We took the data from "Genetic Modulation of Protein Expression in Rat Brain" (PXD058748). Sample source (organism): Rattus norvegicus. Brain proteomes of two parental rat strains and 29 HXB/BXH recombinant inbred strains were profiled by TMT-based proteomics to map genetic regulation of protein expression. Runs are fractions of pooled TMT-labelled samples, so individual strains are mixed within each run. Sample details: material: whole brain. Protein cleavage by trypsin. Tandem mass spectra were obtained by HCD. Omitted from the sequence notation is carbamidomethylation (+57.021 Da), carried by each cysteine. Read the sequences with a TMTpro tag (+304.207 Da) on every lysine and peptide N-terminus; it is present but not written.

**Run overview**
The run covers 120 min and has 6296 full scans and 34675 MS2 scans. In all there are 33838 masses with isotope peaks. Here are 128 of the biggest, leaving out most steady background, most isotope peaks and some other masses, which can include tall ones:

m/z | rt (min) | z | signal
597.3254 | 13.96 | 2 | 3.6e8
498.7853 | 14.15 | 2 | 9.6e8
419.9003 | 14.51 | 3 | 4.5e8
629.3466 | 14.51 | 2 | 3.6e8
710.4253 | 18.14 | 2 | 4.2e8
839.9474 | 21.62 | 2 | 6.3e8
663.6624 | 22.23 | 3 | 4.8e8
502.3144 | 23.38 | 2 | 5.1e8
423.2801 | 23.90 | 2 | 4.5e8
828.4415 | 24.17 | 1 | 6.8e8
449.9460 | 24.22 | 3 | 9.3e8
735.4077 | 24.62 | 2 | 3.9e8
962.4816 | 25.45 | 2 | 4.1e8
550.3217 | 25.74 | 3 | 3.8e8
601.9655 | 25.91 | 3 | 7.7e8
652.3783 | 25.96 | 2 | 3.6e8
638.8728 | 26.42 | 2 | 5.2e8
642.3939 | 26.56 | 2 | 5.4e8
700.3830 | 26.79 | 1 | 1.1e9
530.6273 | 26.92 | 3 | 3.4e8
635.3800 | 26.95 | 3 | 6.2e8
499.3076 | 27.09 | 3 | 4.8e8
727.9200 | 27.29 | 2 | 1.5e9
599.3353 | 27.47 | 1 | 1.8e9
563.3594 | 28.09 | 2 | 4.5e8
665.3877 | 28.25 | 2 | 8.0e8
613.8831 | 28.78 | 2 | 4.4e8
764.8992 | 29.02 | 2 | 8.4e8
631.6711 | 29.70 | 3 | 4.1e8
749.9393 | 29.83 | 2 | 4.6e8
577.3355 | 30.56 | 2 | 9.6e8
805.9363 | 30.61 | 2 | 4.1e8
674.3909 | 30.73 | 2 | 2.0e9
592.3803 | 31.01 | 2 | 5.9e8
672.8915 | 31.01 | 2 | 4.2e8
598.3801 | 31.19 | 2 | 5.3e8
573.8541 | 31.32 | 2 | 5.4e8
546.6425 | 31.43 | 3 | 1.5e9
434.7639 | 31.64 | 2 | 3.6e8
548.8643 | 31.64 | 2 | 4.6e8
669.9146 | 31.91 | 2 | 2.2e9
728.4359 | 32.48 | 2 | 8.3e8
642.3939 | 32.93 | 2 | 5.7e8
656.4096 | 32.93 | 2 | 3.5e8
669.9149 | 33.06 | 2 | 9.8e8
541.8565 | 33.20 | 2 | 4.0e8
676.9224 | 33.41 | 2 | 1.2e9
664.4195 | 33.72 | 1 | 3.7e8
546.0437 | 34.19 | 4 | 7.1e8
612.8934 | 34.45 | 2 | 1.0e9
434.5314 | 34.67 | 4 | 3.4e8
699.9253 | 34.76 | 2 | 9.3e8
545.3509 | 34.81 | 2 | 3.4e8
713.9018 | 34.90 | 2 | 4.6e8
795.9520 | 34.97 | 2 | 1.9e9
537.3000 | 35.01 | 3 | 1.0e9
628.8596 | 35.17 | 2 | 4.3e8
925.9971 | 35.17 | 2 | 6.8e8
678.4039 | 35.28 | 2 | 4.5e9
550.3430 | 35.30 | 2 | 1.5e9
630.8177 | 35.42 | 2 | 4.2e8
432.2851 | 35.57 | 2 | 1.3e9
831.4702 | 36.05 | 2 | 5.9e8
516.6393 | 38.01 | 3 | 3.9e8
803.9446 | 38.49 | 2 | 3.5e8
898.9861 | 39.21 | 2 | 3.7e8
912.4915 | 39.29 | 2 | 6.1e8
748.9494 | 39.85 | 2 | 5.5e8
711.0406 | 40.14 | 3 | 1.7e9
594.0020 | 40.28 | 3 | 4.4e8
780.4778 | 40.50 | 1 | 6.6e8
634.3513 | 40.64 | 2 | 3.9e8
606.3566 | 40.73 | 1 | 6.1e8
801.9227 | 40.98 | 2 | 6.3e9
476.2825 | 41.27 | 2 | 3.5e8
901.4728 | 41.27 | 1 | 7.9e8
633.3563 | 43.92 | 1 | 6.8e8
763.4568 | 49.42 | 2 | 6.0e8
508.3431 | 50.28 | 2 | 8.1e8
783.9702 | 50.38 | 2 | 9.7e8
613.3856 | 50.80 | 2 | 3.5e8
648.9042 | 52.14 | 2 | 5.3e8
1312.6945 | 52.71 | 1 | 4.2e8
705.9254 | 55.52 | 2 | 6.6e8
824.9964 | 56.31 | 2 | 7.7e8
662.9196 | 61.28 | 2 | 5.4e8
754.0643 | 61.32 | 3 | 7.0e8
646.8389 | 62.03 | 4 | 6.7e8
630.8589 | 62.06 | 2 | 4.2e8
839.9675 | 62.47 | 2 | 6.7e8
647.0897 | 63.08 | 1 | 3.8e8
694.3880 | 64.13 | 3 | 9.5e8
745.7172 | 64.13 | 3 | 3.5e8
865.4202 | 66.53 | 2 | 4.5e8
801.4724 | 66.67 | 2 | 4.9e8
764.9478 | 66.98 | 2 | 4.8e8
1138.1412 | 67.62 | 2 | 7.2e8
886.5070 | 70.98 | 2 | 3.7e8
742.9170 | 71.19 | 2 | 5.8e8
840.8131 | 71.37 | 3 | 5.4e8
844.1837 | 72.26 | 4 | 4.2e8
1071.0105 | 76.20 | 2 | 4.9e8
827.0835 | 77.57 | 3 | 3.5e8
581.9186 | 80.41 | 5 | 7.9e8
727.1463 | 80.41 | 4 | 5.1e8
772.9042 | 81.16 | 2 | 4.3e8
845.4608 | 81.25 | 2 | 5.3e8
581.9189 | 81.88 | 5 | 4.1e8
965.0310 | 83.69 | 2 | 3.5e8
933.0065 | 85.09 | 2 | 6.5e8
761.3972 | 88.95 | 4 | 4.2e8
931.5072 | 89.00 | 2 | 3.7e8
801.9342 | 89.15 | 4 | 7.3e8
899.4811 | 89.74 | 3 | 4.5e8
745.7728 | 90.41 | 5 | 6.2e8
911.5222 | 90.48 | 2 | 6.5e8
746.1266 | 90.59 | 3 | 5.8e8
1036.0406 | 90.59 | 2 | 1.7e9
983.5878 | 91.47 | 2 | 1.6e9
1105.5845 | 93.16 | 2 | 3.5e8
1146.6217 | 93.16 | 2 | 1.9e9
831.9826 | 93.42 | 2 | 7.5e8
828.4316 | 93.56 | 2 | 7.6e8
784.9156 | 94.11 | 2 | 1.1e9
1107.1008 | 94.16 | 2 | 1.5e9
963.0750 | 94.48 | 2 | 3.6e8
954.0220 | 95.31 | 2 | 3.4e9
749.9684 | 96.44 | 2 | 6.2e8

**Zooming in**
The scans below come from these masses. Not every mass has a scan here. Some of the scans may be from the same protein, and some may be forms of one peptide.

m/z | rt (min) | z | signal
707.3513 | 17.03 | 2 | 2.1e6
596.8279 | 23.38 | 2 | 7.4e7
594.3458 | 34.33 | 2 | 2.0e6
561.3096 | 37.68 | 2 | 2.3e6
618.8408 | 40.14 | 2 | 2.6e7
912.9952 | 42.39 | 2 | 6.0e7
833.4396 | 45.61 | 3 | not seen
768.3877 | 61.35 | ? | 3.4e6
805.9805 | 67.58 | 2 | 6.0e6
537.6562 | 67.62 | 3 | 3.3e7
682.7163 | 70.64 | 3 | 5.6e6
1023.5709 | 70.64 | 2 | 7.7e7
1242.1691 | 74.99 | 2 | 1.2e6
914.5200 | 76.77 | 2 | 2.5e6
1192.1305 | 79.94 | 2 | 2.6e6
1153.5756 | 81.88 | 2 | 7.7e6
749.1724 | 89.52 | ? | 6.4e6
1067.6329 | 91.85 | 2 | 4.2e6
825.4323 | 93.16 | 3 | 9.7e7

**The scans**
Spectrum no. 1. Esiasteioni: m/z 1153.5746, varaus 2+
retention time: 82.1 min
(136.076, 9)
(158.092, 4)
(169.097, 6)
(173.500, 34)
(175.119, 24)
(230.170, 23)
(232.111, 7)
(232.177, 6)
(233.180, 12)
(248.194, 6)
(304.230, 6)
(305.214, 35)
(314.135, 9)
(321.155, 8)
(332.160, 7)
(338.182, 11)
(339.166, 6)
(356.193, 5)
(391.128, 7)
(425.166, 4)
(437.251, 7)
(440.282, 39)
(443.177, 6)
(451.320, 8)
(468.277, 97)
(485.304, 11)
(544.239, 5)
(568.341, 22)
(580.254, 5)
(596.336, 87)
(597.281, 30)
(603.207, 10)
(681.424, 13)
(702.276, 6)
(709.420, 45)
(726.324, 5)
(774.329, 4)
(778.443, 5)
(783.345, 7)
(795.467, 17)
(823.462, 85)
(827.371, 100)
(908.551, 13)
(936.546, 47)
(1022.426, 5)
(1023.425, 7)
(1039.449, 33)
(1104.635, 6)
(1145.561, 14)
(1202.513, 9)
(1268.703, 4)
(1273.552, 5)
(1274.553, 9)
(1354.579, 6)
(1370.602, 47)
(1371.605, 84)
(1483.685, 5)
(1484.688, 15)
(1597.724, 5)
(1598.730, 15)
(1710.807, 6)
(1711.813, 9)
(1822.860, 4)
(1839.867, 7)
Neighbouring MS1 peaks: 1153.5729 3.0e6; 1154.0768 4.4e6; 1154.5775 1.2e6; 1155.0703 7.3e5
Possible identities: {"YQLNLPAYPDTECVYR": "99%"}
Protein: NAD(P)H-hydrate epimerase (Naxe, B0BNM1)
Assignments:
y6 827.37
b1 468.28
b2 596.34
b4 823.46
y11 1370.60
b5 936.55
b3 709.42
a1 440.28
cleaved tag 305.21
y8 1039.45
y4 597.28
y1 175.12
a2 568.34
a4 795.47
a3 681.42
a5 908.55
y2 338.18
int PDTEC 603.21
y14 isotope 1711.81
Y immonium 136.08
y9 1202.51
int PDT 314.14
y2-NH3 321.16
y3 437.25
int PAY 332.16
int TEC 391.13
b7 1104.64
int PA 169.10
int PDTECV 702.28
y14 1710.81
int PDTE 443.18
y10 1273.55
y8-NH3 1022.43
y13 1597.72
y5 726.32
y12 1483.69
y4-NH3 580.25
int PAYPD 544.24
int QLN 356.19
y1-NH3 158.09

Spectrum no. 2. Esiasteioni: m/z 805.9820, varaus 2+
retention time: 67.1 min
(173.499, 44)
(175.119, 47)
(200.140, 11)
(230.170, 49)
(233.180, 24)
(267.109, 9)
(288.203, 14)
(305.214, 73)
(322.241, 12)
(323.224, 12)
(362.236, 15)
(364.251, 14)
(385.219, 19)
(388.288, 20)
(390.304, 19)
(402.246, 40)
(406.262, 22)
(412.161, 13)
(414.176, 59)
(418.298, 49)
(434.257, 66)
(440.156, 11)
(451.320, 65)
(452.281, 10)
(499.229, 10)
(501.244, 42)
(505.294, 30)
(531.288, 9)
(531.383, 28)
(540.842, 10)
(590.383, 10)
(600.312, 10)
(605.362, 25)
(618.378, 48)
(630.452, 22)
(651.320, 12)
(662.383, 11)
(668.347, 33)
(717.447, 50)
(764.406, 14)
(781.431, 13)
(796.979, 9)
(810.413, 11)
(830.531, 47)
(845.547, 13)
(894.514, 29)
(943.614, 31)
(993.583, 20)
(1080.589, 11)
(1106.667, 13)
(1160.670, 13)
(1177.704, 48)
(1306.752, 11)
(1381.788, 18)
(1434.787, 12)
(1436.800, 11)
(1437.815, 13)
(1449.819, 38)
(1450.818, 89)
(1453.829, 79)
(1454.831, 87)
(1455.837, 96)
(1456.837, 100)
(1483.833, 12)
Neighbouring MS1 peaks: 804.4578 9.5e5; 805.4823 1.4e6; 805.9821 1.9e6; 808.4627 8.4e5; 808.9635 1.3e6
Possible identities: {"EALVIIHENIR": "99%"}
Protein: Medium-chain acyl-CoA ligase ACSF2, mitochondrial (Acsf2, Q499N5)
Assignments:
cleaved tag 305.21
b1 434.26
b4 717.45
b3 618.38
y10 1177.70
b5 830.53
y1 175.12
y3 402.25
y5 668.35
b6 943.61
b2 505.29
y7 894.51
b8²⁺ 605.36
a1 406.26
y8 993.58
y3-NH3 385.22
y2 288.20
y6-NH3 764.41
y6 781.43
y9 1106.67
y10-NH3 1160.67
y5-NH3 651.32
b9²⁺ 662.38
b7²⁺ 540.84
a3 590.38
y4 531.29
prec-H2O²⁺ 796.98

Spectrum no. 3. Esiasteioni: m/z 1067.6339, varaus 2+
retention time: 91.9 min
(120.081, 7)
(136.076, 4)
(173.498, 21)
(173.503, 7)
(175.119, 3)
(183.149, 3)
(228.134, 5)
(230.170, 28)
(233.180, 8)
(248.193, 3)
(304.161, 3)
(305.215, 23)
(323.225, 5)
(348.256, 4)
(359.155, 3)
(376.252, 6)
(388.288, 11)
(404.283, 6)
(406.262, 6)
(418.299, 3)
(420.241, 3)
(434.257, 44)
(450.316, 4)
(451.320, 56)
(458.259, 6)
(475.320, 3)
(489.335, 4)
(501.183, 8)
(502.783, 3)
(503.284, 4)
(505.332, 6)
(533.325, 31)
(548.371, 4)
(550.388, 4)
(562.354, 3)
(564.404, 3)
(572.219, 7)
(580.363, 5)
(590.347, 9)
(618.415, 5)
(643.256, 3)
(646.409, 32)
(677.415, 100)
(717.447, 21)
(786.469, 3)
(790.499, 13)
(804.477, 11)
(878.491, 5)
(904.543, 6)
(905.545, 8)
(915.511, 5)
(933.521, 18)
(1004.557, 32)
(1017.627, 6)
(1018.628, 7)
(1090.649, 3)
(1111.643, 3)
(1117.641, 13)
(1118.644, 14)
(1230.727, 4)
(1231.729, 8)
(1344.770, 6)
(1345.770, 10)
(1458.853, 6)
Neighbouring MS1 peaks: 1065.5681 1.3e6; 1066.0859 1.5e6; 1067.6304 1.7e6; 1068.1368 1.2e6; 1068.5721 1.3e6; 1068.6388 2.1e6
Possible identities: {"EVLASEAILNIPEK": "99%"}
Protein: CWF19-like protein 1 (Cwf19l1, A6JHE9)
Assignments:
y3 677.42
y1 451.32
b1 434.26
b7 1004.56
b3 646.41
b2 533.33
cleaved tag 305.22
b4 717.45
b6 933.52
b8 isotope 1118.64
b8 1117.64
y4 790.50
b5 804.48
b10 isotope 1345.77
y6 isotope 1018.63
y5 904.54
a1 406.26
b10 1344.77
a2 505.33
y6 1017.63
b6-H2O 915.51
int LN 228.13
y2 580.36
a3 618.42
b9 1230.73
int ASEA 359.16
b5-H2O 786.47
y2-H2O 562.35

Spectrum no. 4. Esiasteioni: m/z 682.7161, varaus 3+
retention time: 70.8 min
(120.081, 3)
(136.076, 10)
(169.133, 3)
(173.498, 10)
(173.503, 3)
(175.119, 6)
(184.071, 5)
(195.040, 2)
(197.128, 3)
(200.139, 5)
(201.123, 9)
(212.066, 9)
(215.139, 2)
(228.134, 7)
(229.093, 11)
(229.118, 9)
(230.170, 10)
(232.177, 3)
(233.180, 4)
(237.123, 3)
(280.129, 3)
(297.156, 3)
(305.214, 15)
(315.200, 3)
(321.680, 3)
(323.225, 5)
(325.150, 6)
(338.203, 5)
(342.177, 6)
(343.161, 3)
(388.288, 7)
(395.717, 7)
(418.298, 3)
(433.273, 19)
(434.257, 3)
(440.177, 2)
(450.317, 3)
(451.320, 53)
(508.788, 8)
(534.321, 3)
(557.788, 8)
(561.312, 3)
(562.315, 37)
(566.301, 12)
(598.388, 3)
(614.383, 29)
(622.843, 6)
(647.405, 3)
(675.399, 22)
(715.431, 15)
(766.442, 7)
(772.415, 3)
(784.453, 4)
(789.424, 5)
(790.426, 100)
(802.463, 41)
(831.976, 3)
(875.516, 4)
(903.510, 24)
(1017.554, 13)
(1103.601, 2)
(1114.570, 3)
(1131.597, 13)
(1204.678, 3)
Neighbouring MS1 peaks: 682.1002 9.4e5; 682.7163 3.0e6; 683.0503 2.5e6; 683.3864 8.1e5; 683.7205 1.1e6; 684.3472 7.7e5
Possible identities: {"QELDINNISTYK": "99%"}
Protein: Calbindin (Calb1, P07171)
Assignments:
b4 790.43
y1 451.32
y4 802.46
b2 562.32
y2 614.38
b5 903.51
b3 675.40
b1 433.27
cleaved tag 305.21
y3 715.43
b7 1131.60
b6 1017.55
int NN 229.09
Y immonium 136.08
int IS 201.12
int LD 229.12
int IN 228.13
int INN 342.18
int IN-CO 200.14
a5 875.52
y4-H2O 784.45
a3 647.41
b7-NH3 1114.57
a2 534.32
b4-H2O 772.42
int DIN 343.16
a7 1103.60

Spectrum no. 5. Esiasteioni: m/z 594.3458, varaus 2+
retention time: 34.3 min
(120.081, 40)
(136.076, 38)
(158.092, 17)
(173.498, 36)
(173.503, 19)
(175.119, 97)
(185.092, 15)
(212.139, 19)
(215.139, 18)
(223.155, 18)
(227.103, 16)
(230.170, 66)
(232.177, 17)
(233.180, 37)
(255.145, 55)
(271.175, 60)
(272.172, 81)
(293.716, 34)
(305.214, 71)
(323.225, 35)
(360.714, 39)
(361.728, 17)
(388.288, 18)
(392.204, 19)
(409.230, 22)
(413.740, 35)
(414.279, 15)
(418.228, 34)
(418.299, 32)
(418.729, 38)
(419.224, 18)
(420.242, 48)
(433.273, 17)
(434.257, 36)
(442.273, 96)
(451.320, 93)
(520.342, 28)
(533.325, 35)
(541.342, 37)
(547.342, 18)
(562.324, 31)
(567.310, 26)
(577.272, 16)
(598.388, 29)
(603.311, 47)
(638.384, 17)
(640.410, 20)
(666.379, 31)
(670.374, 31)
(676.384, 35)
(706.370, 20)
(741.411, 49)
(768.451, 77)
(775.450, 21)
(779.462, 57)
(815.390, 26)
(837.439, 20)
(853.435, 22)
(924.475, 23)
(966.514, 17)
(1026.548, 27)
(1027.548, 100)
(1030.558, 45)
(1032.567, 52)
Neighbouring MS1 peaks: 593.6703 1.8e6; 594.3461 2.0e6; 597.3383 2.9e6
Possible identities: {"DFVLHPR": "99%"}
Protein: E3 ubiquitin-protein ligase NEDD4 (Nedd4, Q62940)
Assignments:
y1 175.12
y2 272.17
y6 768.45
cleaved tag 305.21
b4 779.46
y2-NH3 255.15
b1 420.24
F immonium 120.08
b3 666.38
b2 567.31
y3 409.23
y3-NH3 392.20
y1-NH3 158.09
a3 638.38

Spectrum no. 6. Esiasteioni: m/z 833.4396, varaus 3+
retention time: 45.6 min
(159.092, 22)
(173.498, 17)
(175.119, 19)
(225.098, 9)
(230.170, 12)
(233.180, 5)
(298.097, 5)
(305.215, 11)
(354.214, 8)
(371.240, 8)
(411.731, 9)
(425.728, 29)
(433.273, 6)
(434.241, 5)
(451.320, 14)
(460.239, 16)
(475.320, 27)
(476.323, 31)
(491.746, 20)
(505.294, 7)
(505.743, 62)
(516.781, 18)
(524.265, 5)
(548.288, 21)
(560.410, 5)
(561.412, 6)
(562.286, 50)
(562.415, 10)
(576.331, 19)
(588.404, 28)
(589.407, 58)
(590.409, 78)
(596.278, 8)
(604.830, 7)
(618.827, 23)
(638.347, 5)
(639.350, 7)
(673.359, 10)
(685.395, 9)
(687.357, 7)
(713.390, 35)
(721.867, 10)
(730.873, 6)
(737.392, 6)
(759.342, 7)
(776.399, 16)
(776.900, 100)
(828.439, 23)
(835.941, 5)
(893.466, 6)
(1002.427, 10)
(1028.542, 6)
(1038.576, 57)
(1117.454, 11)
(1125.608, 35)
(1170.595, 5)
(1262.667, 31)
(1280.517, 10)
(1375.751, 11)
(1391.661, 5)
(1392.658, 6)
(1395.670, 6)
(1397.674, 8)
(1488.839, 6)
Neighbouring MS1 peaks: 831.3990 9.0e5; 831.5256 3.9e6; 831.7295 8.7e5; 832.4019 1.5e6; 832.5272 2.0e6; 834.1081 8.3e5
Possible identities: {"EAAHHCLLHSPIPVTCPVR": "99%"}
Protein: Palmitoyl-protein thioesterase ABHD10, mitochondrial (Abhd10, Q5I0K5)
Assignments:
b6²⁺ 505.74
y9 1038.58
b7²⁺ 562.29
y10 1125.61
b4 713.39
y11 1262.67
b5²⁺ 425.73
y7 828.44
b8²⁺ 618.83
b3 576.33
y1 175.12
cleaved tag 305.22
y12 1375.75
b10-H2O²⁺ 721.87
int HS 225.10
a4 685.40
y3-NH3 354.21
y3 371.24
b9²⁺ 687.36
b2 505.29
b10²⁺ 730.87
y13 1488.84
y15²⁺ 893.47
int HC 298.10
b12²⁺ 835.94
int HCLL 524.27

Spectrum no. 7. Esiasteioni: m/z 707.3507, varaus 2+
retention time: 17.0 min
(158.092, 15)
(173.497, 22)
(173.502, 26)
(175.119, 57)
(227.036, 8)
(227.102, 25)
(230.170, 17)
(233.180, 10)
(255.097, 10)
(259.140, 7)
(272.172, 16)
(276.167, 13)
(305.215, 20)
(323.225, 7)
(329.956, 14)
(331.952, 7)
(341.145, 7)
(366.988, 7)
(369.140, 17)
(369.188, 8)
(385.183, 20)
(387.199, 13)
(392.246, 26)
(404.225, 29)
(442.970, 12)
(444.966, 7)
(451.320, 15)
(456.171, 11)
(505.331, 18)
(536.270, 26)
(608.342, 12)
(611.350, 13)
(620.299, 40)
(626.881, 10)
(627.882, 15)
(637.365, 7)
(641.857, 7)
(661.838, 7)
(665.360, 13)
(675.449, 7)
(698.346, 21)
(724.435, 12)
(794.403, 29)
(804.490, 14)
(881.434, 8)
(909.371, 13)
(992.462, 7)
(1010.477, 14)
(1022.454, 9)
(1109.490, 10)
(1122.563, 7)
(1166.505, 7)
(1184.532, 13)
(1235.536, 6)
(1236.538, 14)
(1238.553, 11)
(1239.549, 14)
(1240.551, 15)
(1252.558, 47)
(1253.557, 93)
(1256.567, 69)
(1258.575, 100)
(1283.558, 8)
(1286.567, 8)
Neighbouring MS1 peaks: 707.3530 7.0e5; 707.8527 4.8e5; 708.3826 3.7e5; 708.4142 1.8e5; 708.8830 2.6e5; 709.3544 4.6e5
Possible identities: {"SLCESEQTR": "99%"}
Protein: Synaptic plasticity regulator PANTS (C11h22orf39, A6JSE6)
Assignments:
y1 175.12
y5 620.30
y3 404.23
b4 794.40
b1 392.25
prec-H2O²⁺ 698.35
cleaved tag 305.22
b2 505.33
y1-NH3 158.09
b6 1010.48
b3 665.36
y2 276.17
y3-NH3 387.20
y7 909.37
y8 1022.45
b5 881.43
a3 637.37
y2-NH3 259.14
b6-H2O 992.46

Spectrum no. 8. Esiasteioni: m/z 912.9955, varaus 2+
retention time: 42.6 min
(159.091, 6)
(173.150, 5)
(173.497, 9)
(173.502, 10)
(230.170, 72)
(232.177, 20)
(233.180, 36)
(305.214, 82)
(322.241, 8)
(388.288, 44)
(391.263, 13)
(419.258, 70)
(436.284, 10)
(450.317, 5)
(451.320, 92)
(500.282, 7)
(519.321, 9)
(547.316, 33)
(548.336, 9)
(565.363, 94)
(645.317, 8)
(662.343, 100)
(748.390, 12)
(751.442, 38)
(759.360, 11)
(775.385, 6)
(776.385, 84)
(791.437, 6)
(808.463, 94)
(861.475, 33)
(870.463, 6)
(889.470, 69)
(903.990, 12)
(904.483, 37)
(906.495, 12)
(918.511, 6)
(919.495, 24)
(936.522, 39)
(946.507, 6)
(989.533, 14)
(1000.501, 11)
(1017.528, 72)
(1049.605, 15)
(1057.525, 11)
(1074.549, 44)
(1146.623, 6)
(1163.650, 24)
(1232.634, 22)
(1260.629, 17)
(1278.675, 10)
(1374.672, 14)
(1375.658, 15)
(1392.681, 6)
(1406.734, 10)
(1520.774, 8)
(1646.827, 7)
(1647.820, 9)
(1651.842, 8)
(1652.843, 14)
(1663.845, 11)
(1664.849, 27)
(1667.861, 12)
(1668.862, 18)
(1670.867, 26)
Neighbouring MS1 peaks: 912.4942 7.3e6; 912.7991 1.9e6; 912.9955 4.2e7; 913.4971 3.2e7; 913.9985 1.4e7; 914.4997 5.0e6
Possible identities: {"NQDNLQGWNK": "99%"}
Protein: UMP-CMP kinase (Cmpk1, Q4KM73)
Assignments:
b3 662.34
y2 565.36
y4 808.46
y1 451.32
b4 776.39
cleaved tag 305.21
b6 1017.53
b1 419.26
b5 889.47
b7 1074.55
y5 936.52
y3 751.44
prec-NH3²⁺ 904.48
a5 861.48
b2 547.32
y7 1163.65
y5-NH3 919.50
a8 1232.63
b8 1260.63
y6 1049.61
b9 1374.67
a6 989.53
a1 391.26
prec-H2O²⁺ 903.99
a4 748.39
b4-NH3 759.36
b6-NH3 1000.50
b7-NH3 1057.53
y9 1406.73
y8 1278.68
a2 519.32
y2-NH3 548.34
b3-NH3 645.32
y7-NH3 1146.62
W immonium 159.09
y4-NH3 791.44

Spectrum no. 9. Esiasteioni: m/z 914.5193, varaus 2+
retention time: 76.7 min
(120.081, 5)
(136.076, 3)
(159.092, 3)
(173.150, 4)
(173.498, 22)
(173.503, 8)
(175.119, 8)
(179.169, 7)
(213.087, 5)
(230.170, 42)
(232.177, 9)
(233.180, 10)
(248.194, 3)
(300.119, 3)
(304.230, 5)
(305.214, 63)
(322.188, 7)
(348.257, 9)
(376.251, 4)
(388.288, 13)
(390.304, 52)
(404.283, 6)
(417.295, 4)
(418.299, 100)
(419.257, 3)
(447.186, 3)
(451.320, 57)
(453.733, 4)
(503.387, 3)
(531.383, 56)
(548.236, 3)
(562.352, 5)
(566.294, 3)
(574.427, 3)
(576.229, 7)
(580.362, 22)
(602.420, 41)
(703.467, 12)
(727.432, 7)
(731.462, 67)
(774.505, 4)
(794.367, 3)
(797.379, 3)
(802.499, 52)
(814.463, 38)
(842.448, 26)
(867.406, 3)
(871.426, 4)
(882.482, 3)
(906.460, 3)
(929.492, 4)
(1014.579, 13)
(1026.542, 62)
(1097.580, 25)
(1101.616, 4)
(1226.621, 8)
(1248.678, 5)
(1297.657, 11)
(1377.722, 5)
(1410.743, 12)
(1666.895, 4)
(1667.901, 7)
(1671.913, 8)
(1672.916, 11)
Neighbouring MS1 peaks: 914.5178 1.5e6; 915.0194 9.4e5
Possible identities: {"ILAEAPDSFEK": "99%"}
Protein: Nuclear pore complex protein Nup88 (Nup88, O08658)
Assignments:
b1 418.30
b4 731.46
cleaved tag 305.21
y6 1026.54
y1 451.32
b2 531.38
b5 802.50
a1 390.30
b3 602.42
y4 814.46
y7 1097.58
y2 580.36
b7 1014.58
y10 1410.74
a4 703.47
y9 1297.66
y8 1226.62
y3 727.43
int PDSFE 576.23
b10 1377.72
y2-H2O 562.35
b9 1248.68
int PD 213.09
F immonium 120.08
a5 774.51
b8 1101.62
y5 929.49
int PDS 300.12
a2 503.39
int PDSF 447.19
a3 574.43

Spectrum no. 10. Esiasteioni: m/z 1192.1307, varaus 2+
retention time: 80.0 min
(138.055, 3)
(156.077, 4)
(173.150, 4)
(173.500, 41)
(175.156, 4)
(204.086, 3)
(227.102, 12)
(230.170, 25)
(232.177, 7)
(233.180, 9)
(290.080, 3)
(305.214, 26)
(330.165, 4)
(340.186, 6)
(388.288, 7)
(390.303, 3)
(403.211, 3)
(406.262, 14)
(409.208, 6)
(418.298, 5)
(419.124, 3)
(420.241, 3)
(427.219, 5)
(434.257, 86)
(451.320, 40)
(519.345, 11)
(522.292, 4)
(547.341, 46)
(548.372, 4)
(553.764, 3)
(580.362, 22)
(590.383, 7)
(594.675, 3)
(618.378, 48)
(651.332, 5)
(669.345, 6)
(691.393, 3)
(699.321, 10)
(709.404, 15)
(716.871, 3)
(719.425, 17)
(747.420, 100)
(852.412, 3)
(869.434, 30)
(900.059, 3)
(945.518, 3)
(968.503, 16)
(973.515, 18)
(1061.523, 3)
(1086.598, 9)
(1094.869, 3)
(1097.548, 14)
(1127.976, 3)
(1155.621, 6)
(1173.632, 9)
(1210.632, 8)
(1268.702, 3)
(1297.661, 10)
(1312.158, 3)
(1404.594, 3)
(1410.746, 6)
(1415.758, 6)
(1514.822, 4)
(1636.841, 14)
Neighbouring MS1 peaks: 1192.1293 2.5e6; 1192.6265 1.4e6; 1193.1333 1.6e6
Possible identities: {"EIAEPELSIEVCEEK": "99%"}
Protein: Cytoskeleton-associated protein 5 (Ckap5, A0A8I6ALB1)
Assignments:
b4 747.42
b1 434.26
b3 618.38
b2 547.34
y1 451.32
y4 869.43
cleaved tag 305.21
y2 580.36
b6 973.52
a4 719.43
y5 968.50
y3 709.40
y11 1636.84
a1 406.26
y6 1097.55
int EP 227.10
a2 519.35
y8 1297.66
b8 1173.63
b7 1086.60
y7 1210.63
a3 590.38
int PEL 340.19
y9 1410.75
b8-H2O 1155.62
int PELSIE 669.35
b10 1415.76
int PELS 427.22
b11 1514.82
int ELS 330.17
y3-H2O 691.39
a6 945.52
int CEE 419.12
b9-H2O 1268.70
y4-NH3 852.41
int CE 290.08

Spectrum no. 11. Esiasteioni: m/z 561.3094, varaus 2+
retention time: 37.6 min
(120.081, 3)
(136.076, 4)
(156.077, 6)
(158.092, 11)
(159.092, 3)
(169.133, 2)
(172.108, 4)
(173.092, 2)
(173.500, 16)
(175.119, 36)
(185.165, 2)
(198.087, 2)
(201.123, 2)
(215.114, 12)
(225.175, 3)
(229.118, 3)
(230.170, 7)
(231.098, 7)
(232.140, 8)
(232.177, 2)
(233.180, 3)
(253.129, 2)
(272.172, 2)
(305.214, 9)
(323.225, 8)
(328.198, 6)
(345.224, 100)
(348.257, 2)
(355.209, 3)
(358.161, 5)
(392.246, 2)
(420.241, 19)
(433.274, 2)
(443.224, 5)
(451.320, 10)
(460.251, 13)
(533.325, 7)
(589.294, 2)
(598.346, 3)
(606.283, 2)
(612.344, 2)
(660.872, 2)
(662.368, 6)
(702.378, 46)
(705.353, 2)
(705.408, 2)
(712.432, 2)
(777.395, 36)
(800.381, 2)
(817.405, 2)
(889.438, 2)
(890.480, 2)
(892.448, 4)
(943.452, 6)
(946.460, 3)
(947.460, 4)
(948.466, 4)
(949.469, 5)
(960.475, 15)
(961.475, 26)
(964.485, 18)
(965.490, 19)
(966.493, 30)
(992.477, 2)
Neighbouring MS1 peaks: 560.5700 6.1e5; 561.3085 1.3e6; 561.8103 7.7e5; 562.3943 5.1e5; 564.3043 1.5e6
Possible identities: {"DLEDLGR": "99%"}
Protein: Ribonuclease L (2',5'-oligoisoadenylate synthetase-dependent) (Rnasel, A6ICV9)
Assignments:
y3 345.22
y6 702.38
y1 175.12
b4 777.40
b1 420.24
y4 460.25
y2-NH3 215.11
y1-NH3 158.09
cleaved tag 305.21
y2 232.14
b2 533.33
y3-NH3 328.20
b3 662.37
int LED 358.16
y4-NH3 443.22
int DL 229.12
int DL-CO 201.12
b5 890.48
a1 392.25
y5 589.29

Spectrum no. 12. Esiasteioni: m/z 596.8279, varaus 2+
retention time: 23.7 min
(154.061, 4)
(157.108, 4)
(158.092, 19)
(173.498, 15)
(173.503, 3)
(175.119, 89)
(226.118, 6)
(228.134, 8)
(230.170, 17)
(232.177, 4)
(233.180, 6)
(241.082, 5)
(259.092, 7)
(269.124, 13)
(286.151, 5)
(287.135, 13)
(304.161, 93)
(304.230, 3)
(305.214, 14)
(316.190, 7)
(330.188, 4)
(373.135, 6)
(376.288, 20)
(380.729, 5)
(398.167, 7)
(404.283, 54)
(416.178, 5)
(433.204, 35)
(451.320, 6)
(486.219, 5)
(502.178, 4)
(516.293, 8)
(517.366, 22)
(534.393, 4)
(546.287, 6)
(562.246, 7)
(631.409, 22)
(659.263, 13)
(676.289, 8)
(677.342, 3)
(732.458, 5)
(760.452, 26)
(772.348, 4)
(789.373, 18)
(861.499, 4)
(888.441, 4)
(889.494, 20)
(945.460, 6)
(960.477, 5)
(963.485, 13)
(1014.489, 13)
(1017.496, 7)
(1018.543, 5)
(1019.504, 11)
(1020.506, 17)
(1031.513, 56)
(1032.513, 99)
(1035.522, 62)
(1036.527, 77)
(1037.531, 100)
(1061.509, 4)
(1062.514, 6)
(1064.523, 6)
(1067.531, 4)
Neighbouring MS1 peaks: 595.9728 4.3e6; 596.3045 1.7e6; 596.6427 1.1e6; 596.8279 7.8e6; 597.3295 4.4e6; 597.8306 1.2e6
Possible identities: {"VLNEEER": "99%"}
Protein: Catalase (Cat, P04762)
Assignments:
y2 304.16
y1 175.12
b1 404.28
y3 433.20
b4 760.45
b3 631.41
b2 517.37
b5 889.49
a1 376.29
y1-NH3 158.09
y6 789.37
cleaved tag 305.21
y2-NH3 287.14
y5-NH3 659.26
y5 676.29
int LN 228.13
y4 562.25
int EE 259.09
int NEE 373.14
y2-H2O 286.15
a4 732.46
b6 1018.54
int EE-H2O 241.08
int LNEE 486.22
y3-NH3 416.18
y6-NH3 772.35
y1-H2O 157.11
a5 861.50
int NEEE 502.18

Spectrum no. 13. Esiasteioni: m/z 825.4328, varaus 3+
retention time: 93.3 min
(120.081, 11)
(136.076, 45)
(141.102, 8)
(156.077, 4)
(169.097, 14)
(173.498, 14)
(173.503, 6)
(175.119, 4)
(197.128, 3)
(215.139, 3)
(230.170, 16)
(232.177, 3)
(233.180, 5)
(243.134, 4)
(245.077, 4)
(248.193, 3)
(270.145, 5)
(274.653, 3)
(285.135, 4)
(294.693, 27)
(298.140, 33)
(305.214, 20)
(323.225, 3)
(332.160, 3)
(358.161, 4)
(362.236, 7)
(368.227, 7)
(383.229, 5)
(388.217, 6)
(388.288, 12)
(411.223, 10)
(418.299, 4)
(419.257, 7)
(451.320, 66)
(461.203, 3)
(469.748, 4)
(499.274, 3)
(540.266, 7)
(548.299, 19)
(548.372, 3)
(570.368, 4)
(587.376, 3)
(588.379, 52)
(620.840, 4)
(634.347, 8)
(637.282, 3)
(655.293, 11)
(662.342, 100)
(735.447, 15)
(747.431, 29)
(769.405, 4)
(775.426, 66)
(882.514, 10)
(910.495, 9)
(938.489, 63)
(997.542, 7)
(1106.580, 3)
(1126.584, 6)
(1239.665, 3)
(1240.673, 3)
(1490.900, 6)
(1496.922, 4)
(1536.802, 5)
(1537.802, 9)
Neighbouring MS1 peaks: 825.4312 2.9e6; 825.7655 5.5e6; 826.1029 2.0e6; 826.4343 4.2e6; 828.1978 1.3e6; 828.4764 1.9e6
Possible identities: {"GGENIYPAELEDFFHK": "99%"}
Protein: Medium-chain acyl-CoA ligase ACSF2, mitochondrial (Acsf2, Q499N5)
Assignments:
b4 662.34
y1 451.32
b5 775.43
b6 938.49
y2 588.38
Y immonium 136.08
int PAE 298.14
a5 747.43
y2²⁺ 294.69
cleaved tag 305.21
b3 548.30
y3 735.45
int PA 169.10
int PAELED 655.29
F immonium 120.08
int PAEL 411.22
y4 882.51
a6 910.50
y10 isotope 1537.80
a4 634.35
int PA-CO 141.10
b1 362.24
int PAELE 540.27
b2 419.26
y5 997.54
y3²⁺ 368.23
y6 1126.58
y10 1536.80
y2-H2O 570.37
int EL 243.13
int LED 358.16
int ED 245.08
int FH 285.14
int YPA 332.16
y7 isotope 1240.67
b8 1106.58
int YPAE 461.20
int EL-CO 215.14
y5²⁺ 499.27
y7 1239.67

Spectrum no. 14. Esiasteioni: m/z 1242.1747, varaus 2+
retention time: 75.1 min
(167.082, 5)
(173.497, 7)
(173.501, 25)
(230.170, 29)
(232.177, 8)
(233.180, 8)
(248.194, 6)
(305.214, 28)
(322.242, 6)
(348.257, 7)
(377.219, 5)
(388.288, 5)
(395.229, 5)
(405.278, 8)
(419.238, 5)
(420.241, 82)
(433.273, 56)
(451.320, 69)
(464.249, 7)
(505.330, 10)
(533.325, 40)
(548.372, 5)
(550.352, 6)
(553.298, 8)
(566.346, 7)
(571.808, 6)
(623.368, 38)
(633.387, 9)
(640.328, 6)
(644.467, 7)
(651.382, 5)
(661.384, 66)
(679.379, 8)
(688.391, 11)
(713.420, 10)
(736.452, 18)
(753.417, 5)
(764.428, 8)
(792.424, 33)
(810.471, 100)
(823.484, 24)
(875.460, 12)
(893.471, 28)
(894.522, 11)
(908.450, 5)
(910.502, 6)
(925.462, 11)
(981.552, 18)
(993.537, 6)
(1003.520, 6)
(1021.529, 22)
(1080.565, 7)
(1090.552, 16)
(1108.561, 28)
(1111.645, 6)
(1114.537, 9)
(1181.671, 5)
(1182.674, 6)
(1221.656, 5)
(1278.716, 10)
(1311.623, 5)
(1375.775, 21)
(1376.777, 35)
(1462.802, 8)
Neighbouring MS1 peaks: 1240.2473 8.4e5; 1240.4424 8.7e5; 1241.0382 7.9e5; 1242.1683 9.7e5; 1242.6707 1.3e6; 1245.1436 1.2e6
Possible identities: {"DIQMTQSPPSLSASLGDK": "90%"}
Protein: Ig-like domain-containing protein (B2RZB2)
Assignments:
b1 420.24
y1 451.32
b3 661.38
b2 533.33
y3 623.37
b4 792.42
b7 1108.56
b5 893.47
cleaved tag 305.21
y5 823.48
b6 1021.53
y11 1375.78
y7 981.55
y4 736.45
b7-H2O 1090.55
b5-H2O 875.46
y6 894.52
y11²⁺ 688.39
y10 1278.72
a2 505.33
a3 633.39
a4 764.43
int PPSLSA 553.30
y11-H2O²⁺ 679.38
y12 1462.80
y2 566.35
a7 1080.57
y9 isotope 1182.67
a6 993.54
b6-H2O 1003.52
y9 1181.67
int PPSL 395.23

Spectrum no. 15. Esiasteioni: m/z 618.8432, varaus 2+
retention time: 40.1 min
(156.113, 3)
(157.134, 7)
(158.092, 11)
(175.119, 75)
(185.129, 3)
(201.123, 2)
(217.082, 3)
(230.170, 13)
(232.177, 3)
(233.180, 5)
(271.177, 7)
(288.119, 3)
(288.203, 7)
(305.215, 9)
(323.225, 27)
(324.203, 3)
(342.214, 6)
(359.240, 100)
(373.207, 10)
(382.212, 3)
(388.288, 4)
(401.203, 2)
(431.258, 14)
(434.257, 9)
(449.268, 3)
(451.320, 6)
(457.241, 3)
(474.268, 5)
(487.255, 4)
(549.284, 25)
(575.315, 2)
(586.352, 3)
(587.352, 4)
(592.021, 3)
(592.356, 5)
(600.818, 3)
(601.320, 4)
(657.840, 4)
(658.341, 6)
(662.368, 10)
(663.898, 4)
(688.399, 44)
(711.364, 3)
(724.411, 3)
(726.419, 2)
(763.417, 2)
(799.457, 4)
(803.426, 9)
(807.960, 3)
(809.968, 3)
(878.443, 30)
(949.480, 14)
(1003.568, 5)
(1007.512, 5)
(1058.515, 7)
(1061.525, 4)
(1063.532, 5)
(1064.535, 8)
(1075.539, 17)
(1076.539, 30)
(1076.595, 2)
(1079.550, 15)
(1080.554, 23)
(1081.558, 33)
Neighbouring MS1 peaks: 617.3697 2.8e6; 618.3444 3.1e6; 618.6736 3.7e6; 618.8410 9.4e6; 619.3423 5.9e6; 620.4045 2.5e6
Possible identities: {"EDLTDAIR": "99%"}
Protein: Similar to RIKEN cDNA 9330182L06 (Predicted), isoform CRA_a (Elapor2, A6K224)
Assignments:
y3 359.24
y1 175.12
y6 688.40
b5 878.44
b2 549.28
b6 949.48
y1-NH3 158.09
b3 662.37
y7 803.43
cleaved tag 305.22
b1 434.26
y2-NH3 271.18
y2 288.20
int AI-CO 157.13
y3-NH3 342.21
y4 474.27
int AI 185.13
int TDA 288.12
y4-NH3 457.24
int TD 217.08
b4 763.42
int LTDA 401.20
y5 575.32

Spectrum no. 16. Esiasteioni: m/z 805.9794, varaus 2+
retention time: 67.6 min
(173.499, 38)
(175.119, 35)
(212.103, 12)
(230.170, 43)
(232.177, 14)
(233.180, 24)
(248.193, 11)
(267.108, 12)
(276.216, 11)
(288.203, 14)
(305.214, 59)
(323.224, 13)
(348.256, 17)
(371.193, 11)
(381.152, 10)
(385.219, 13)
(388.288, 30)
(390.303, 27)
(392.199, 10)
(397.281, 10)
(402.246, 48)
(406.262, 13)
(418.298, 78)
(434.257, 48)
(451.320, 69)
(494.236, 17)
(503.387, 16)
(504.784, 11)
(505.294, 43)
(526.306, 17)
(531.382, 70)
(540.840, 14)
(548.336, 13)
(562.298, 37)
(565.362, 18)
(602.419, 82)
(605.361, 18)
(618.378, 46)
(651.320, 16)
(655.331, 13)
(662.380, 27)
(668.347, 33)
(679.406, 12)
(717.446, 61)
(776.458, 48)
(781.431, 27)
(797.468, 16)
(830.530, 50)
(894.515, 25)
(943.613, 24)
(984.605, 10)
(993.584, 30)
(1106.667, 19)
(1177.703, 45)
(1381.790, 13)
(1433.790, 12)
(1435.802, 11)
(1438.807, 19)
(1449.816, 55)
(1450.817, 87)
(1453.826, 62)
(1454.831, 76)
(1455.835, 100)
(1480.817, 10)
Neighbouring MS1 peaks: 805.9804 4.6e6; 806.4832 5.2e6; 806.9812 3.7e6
The same precursor as scan 2. Recurring here: scan 2's y2, y3, y5, y6, y7, y8, y9 and y10.
Possible identities: {"EALVIIHENIR": "99%"}
Protein: Medium-chain acyl-CoA ligase ACSF2, mitochondrial (Acsf2, Q499N5)
Assignments:
b4 717.45
cleaved tag 305.21
b5 830.53
b1 434.26
y3 402.25
b3 618.38
y10 1177.70
b2 505.29
y1 175.12
y5 668.35
y8 993.58
y6 781.43
b9²⁺ 662.38
y7 894.52
b6 943.61
y9 1106.67
b8²⁺ 605.36
int IHEN 494.24
prec-NH3²⁺ 797.47
y5-NH3 651.32
b7²⁺ 540.84
y2 288.20
a1 406.26
y3-NH3 385.22
int HEN 381.15
int ALVI 397.28

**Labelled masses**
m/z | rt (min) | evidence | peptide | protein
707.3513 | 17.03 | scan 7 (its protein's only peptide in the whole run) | SLCESEQTR | C11h22orf39 (rests on one peptide)
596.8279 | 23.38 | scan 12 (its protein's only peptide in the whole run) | VLNEEER | Cat (rests on one peptide)
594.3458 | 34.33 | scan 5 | DFVLHPR | Nedd4
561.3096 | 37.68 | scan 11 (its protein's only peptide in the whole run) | DLEDLGR | Rnasel (rests on one peptide)
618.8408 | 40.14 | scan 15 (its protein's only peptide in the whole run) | EDLTDAIR | Elapor2 (rests on one peptide)
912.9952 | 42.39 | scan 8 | NQDNLQGWNK | Cmpk1
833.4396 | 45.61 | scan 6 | EAAHHCLLHSPIPVTCPVR | Abhd10
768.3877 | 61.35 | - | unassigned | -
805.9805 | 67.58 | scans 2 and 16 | EALVIIHENIR | Acsf2
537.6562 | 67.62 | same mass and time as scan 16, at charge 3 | EALVIIHENIR | Acsf2
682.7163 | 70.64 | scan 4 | QELDINNISTYK | Calb1
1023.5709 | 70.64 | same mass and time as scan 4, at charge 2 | QELDINNISTYK | Calb1
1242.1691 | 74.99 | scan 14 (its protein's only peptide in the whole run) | DIQMTQSPPSLSASLGDK | Ig-like domain-containing protein (B2RZB2) (rests on one peptide)
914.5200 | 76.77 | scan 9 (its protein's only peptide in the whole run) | ILAEAPDSFEK | Nup88 (rests on one peptide)
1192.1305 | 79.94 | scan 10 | EIAEPELSIEVCEEK | Ckap5
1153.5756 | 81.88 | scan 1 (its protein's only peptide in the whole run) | YQLNLPAYPDTECVYR | Naxe (rests on one peptide)
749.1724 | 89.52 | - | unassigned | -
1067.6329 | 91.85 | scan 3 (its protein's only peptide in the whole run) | EVLASEAILNIPEK | Cwf19l1 (rests on one peptide)
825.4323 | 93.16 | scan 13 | GGENIYPAELEDFFHK | Acsf2

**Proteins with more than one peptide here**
- Scans 2, 13 and 16: 2 peptides of Medium-chain acyl-CoA ligase ACSF2, mitochondrial (Acsf2, Q499N5). These scans cover residues 89-99 and 516-531 of its 615 residues.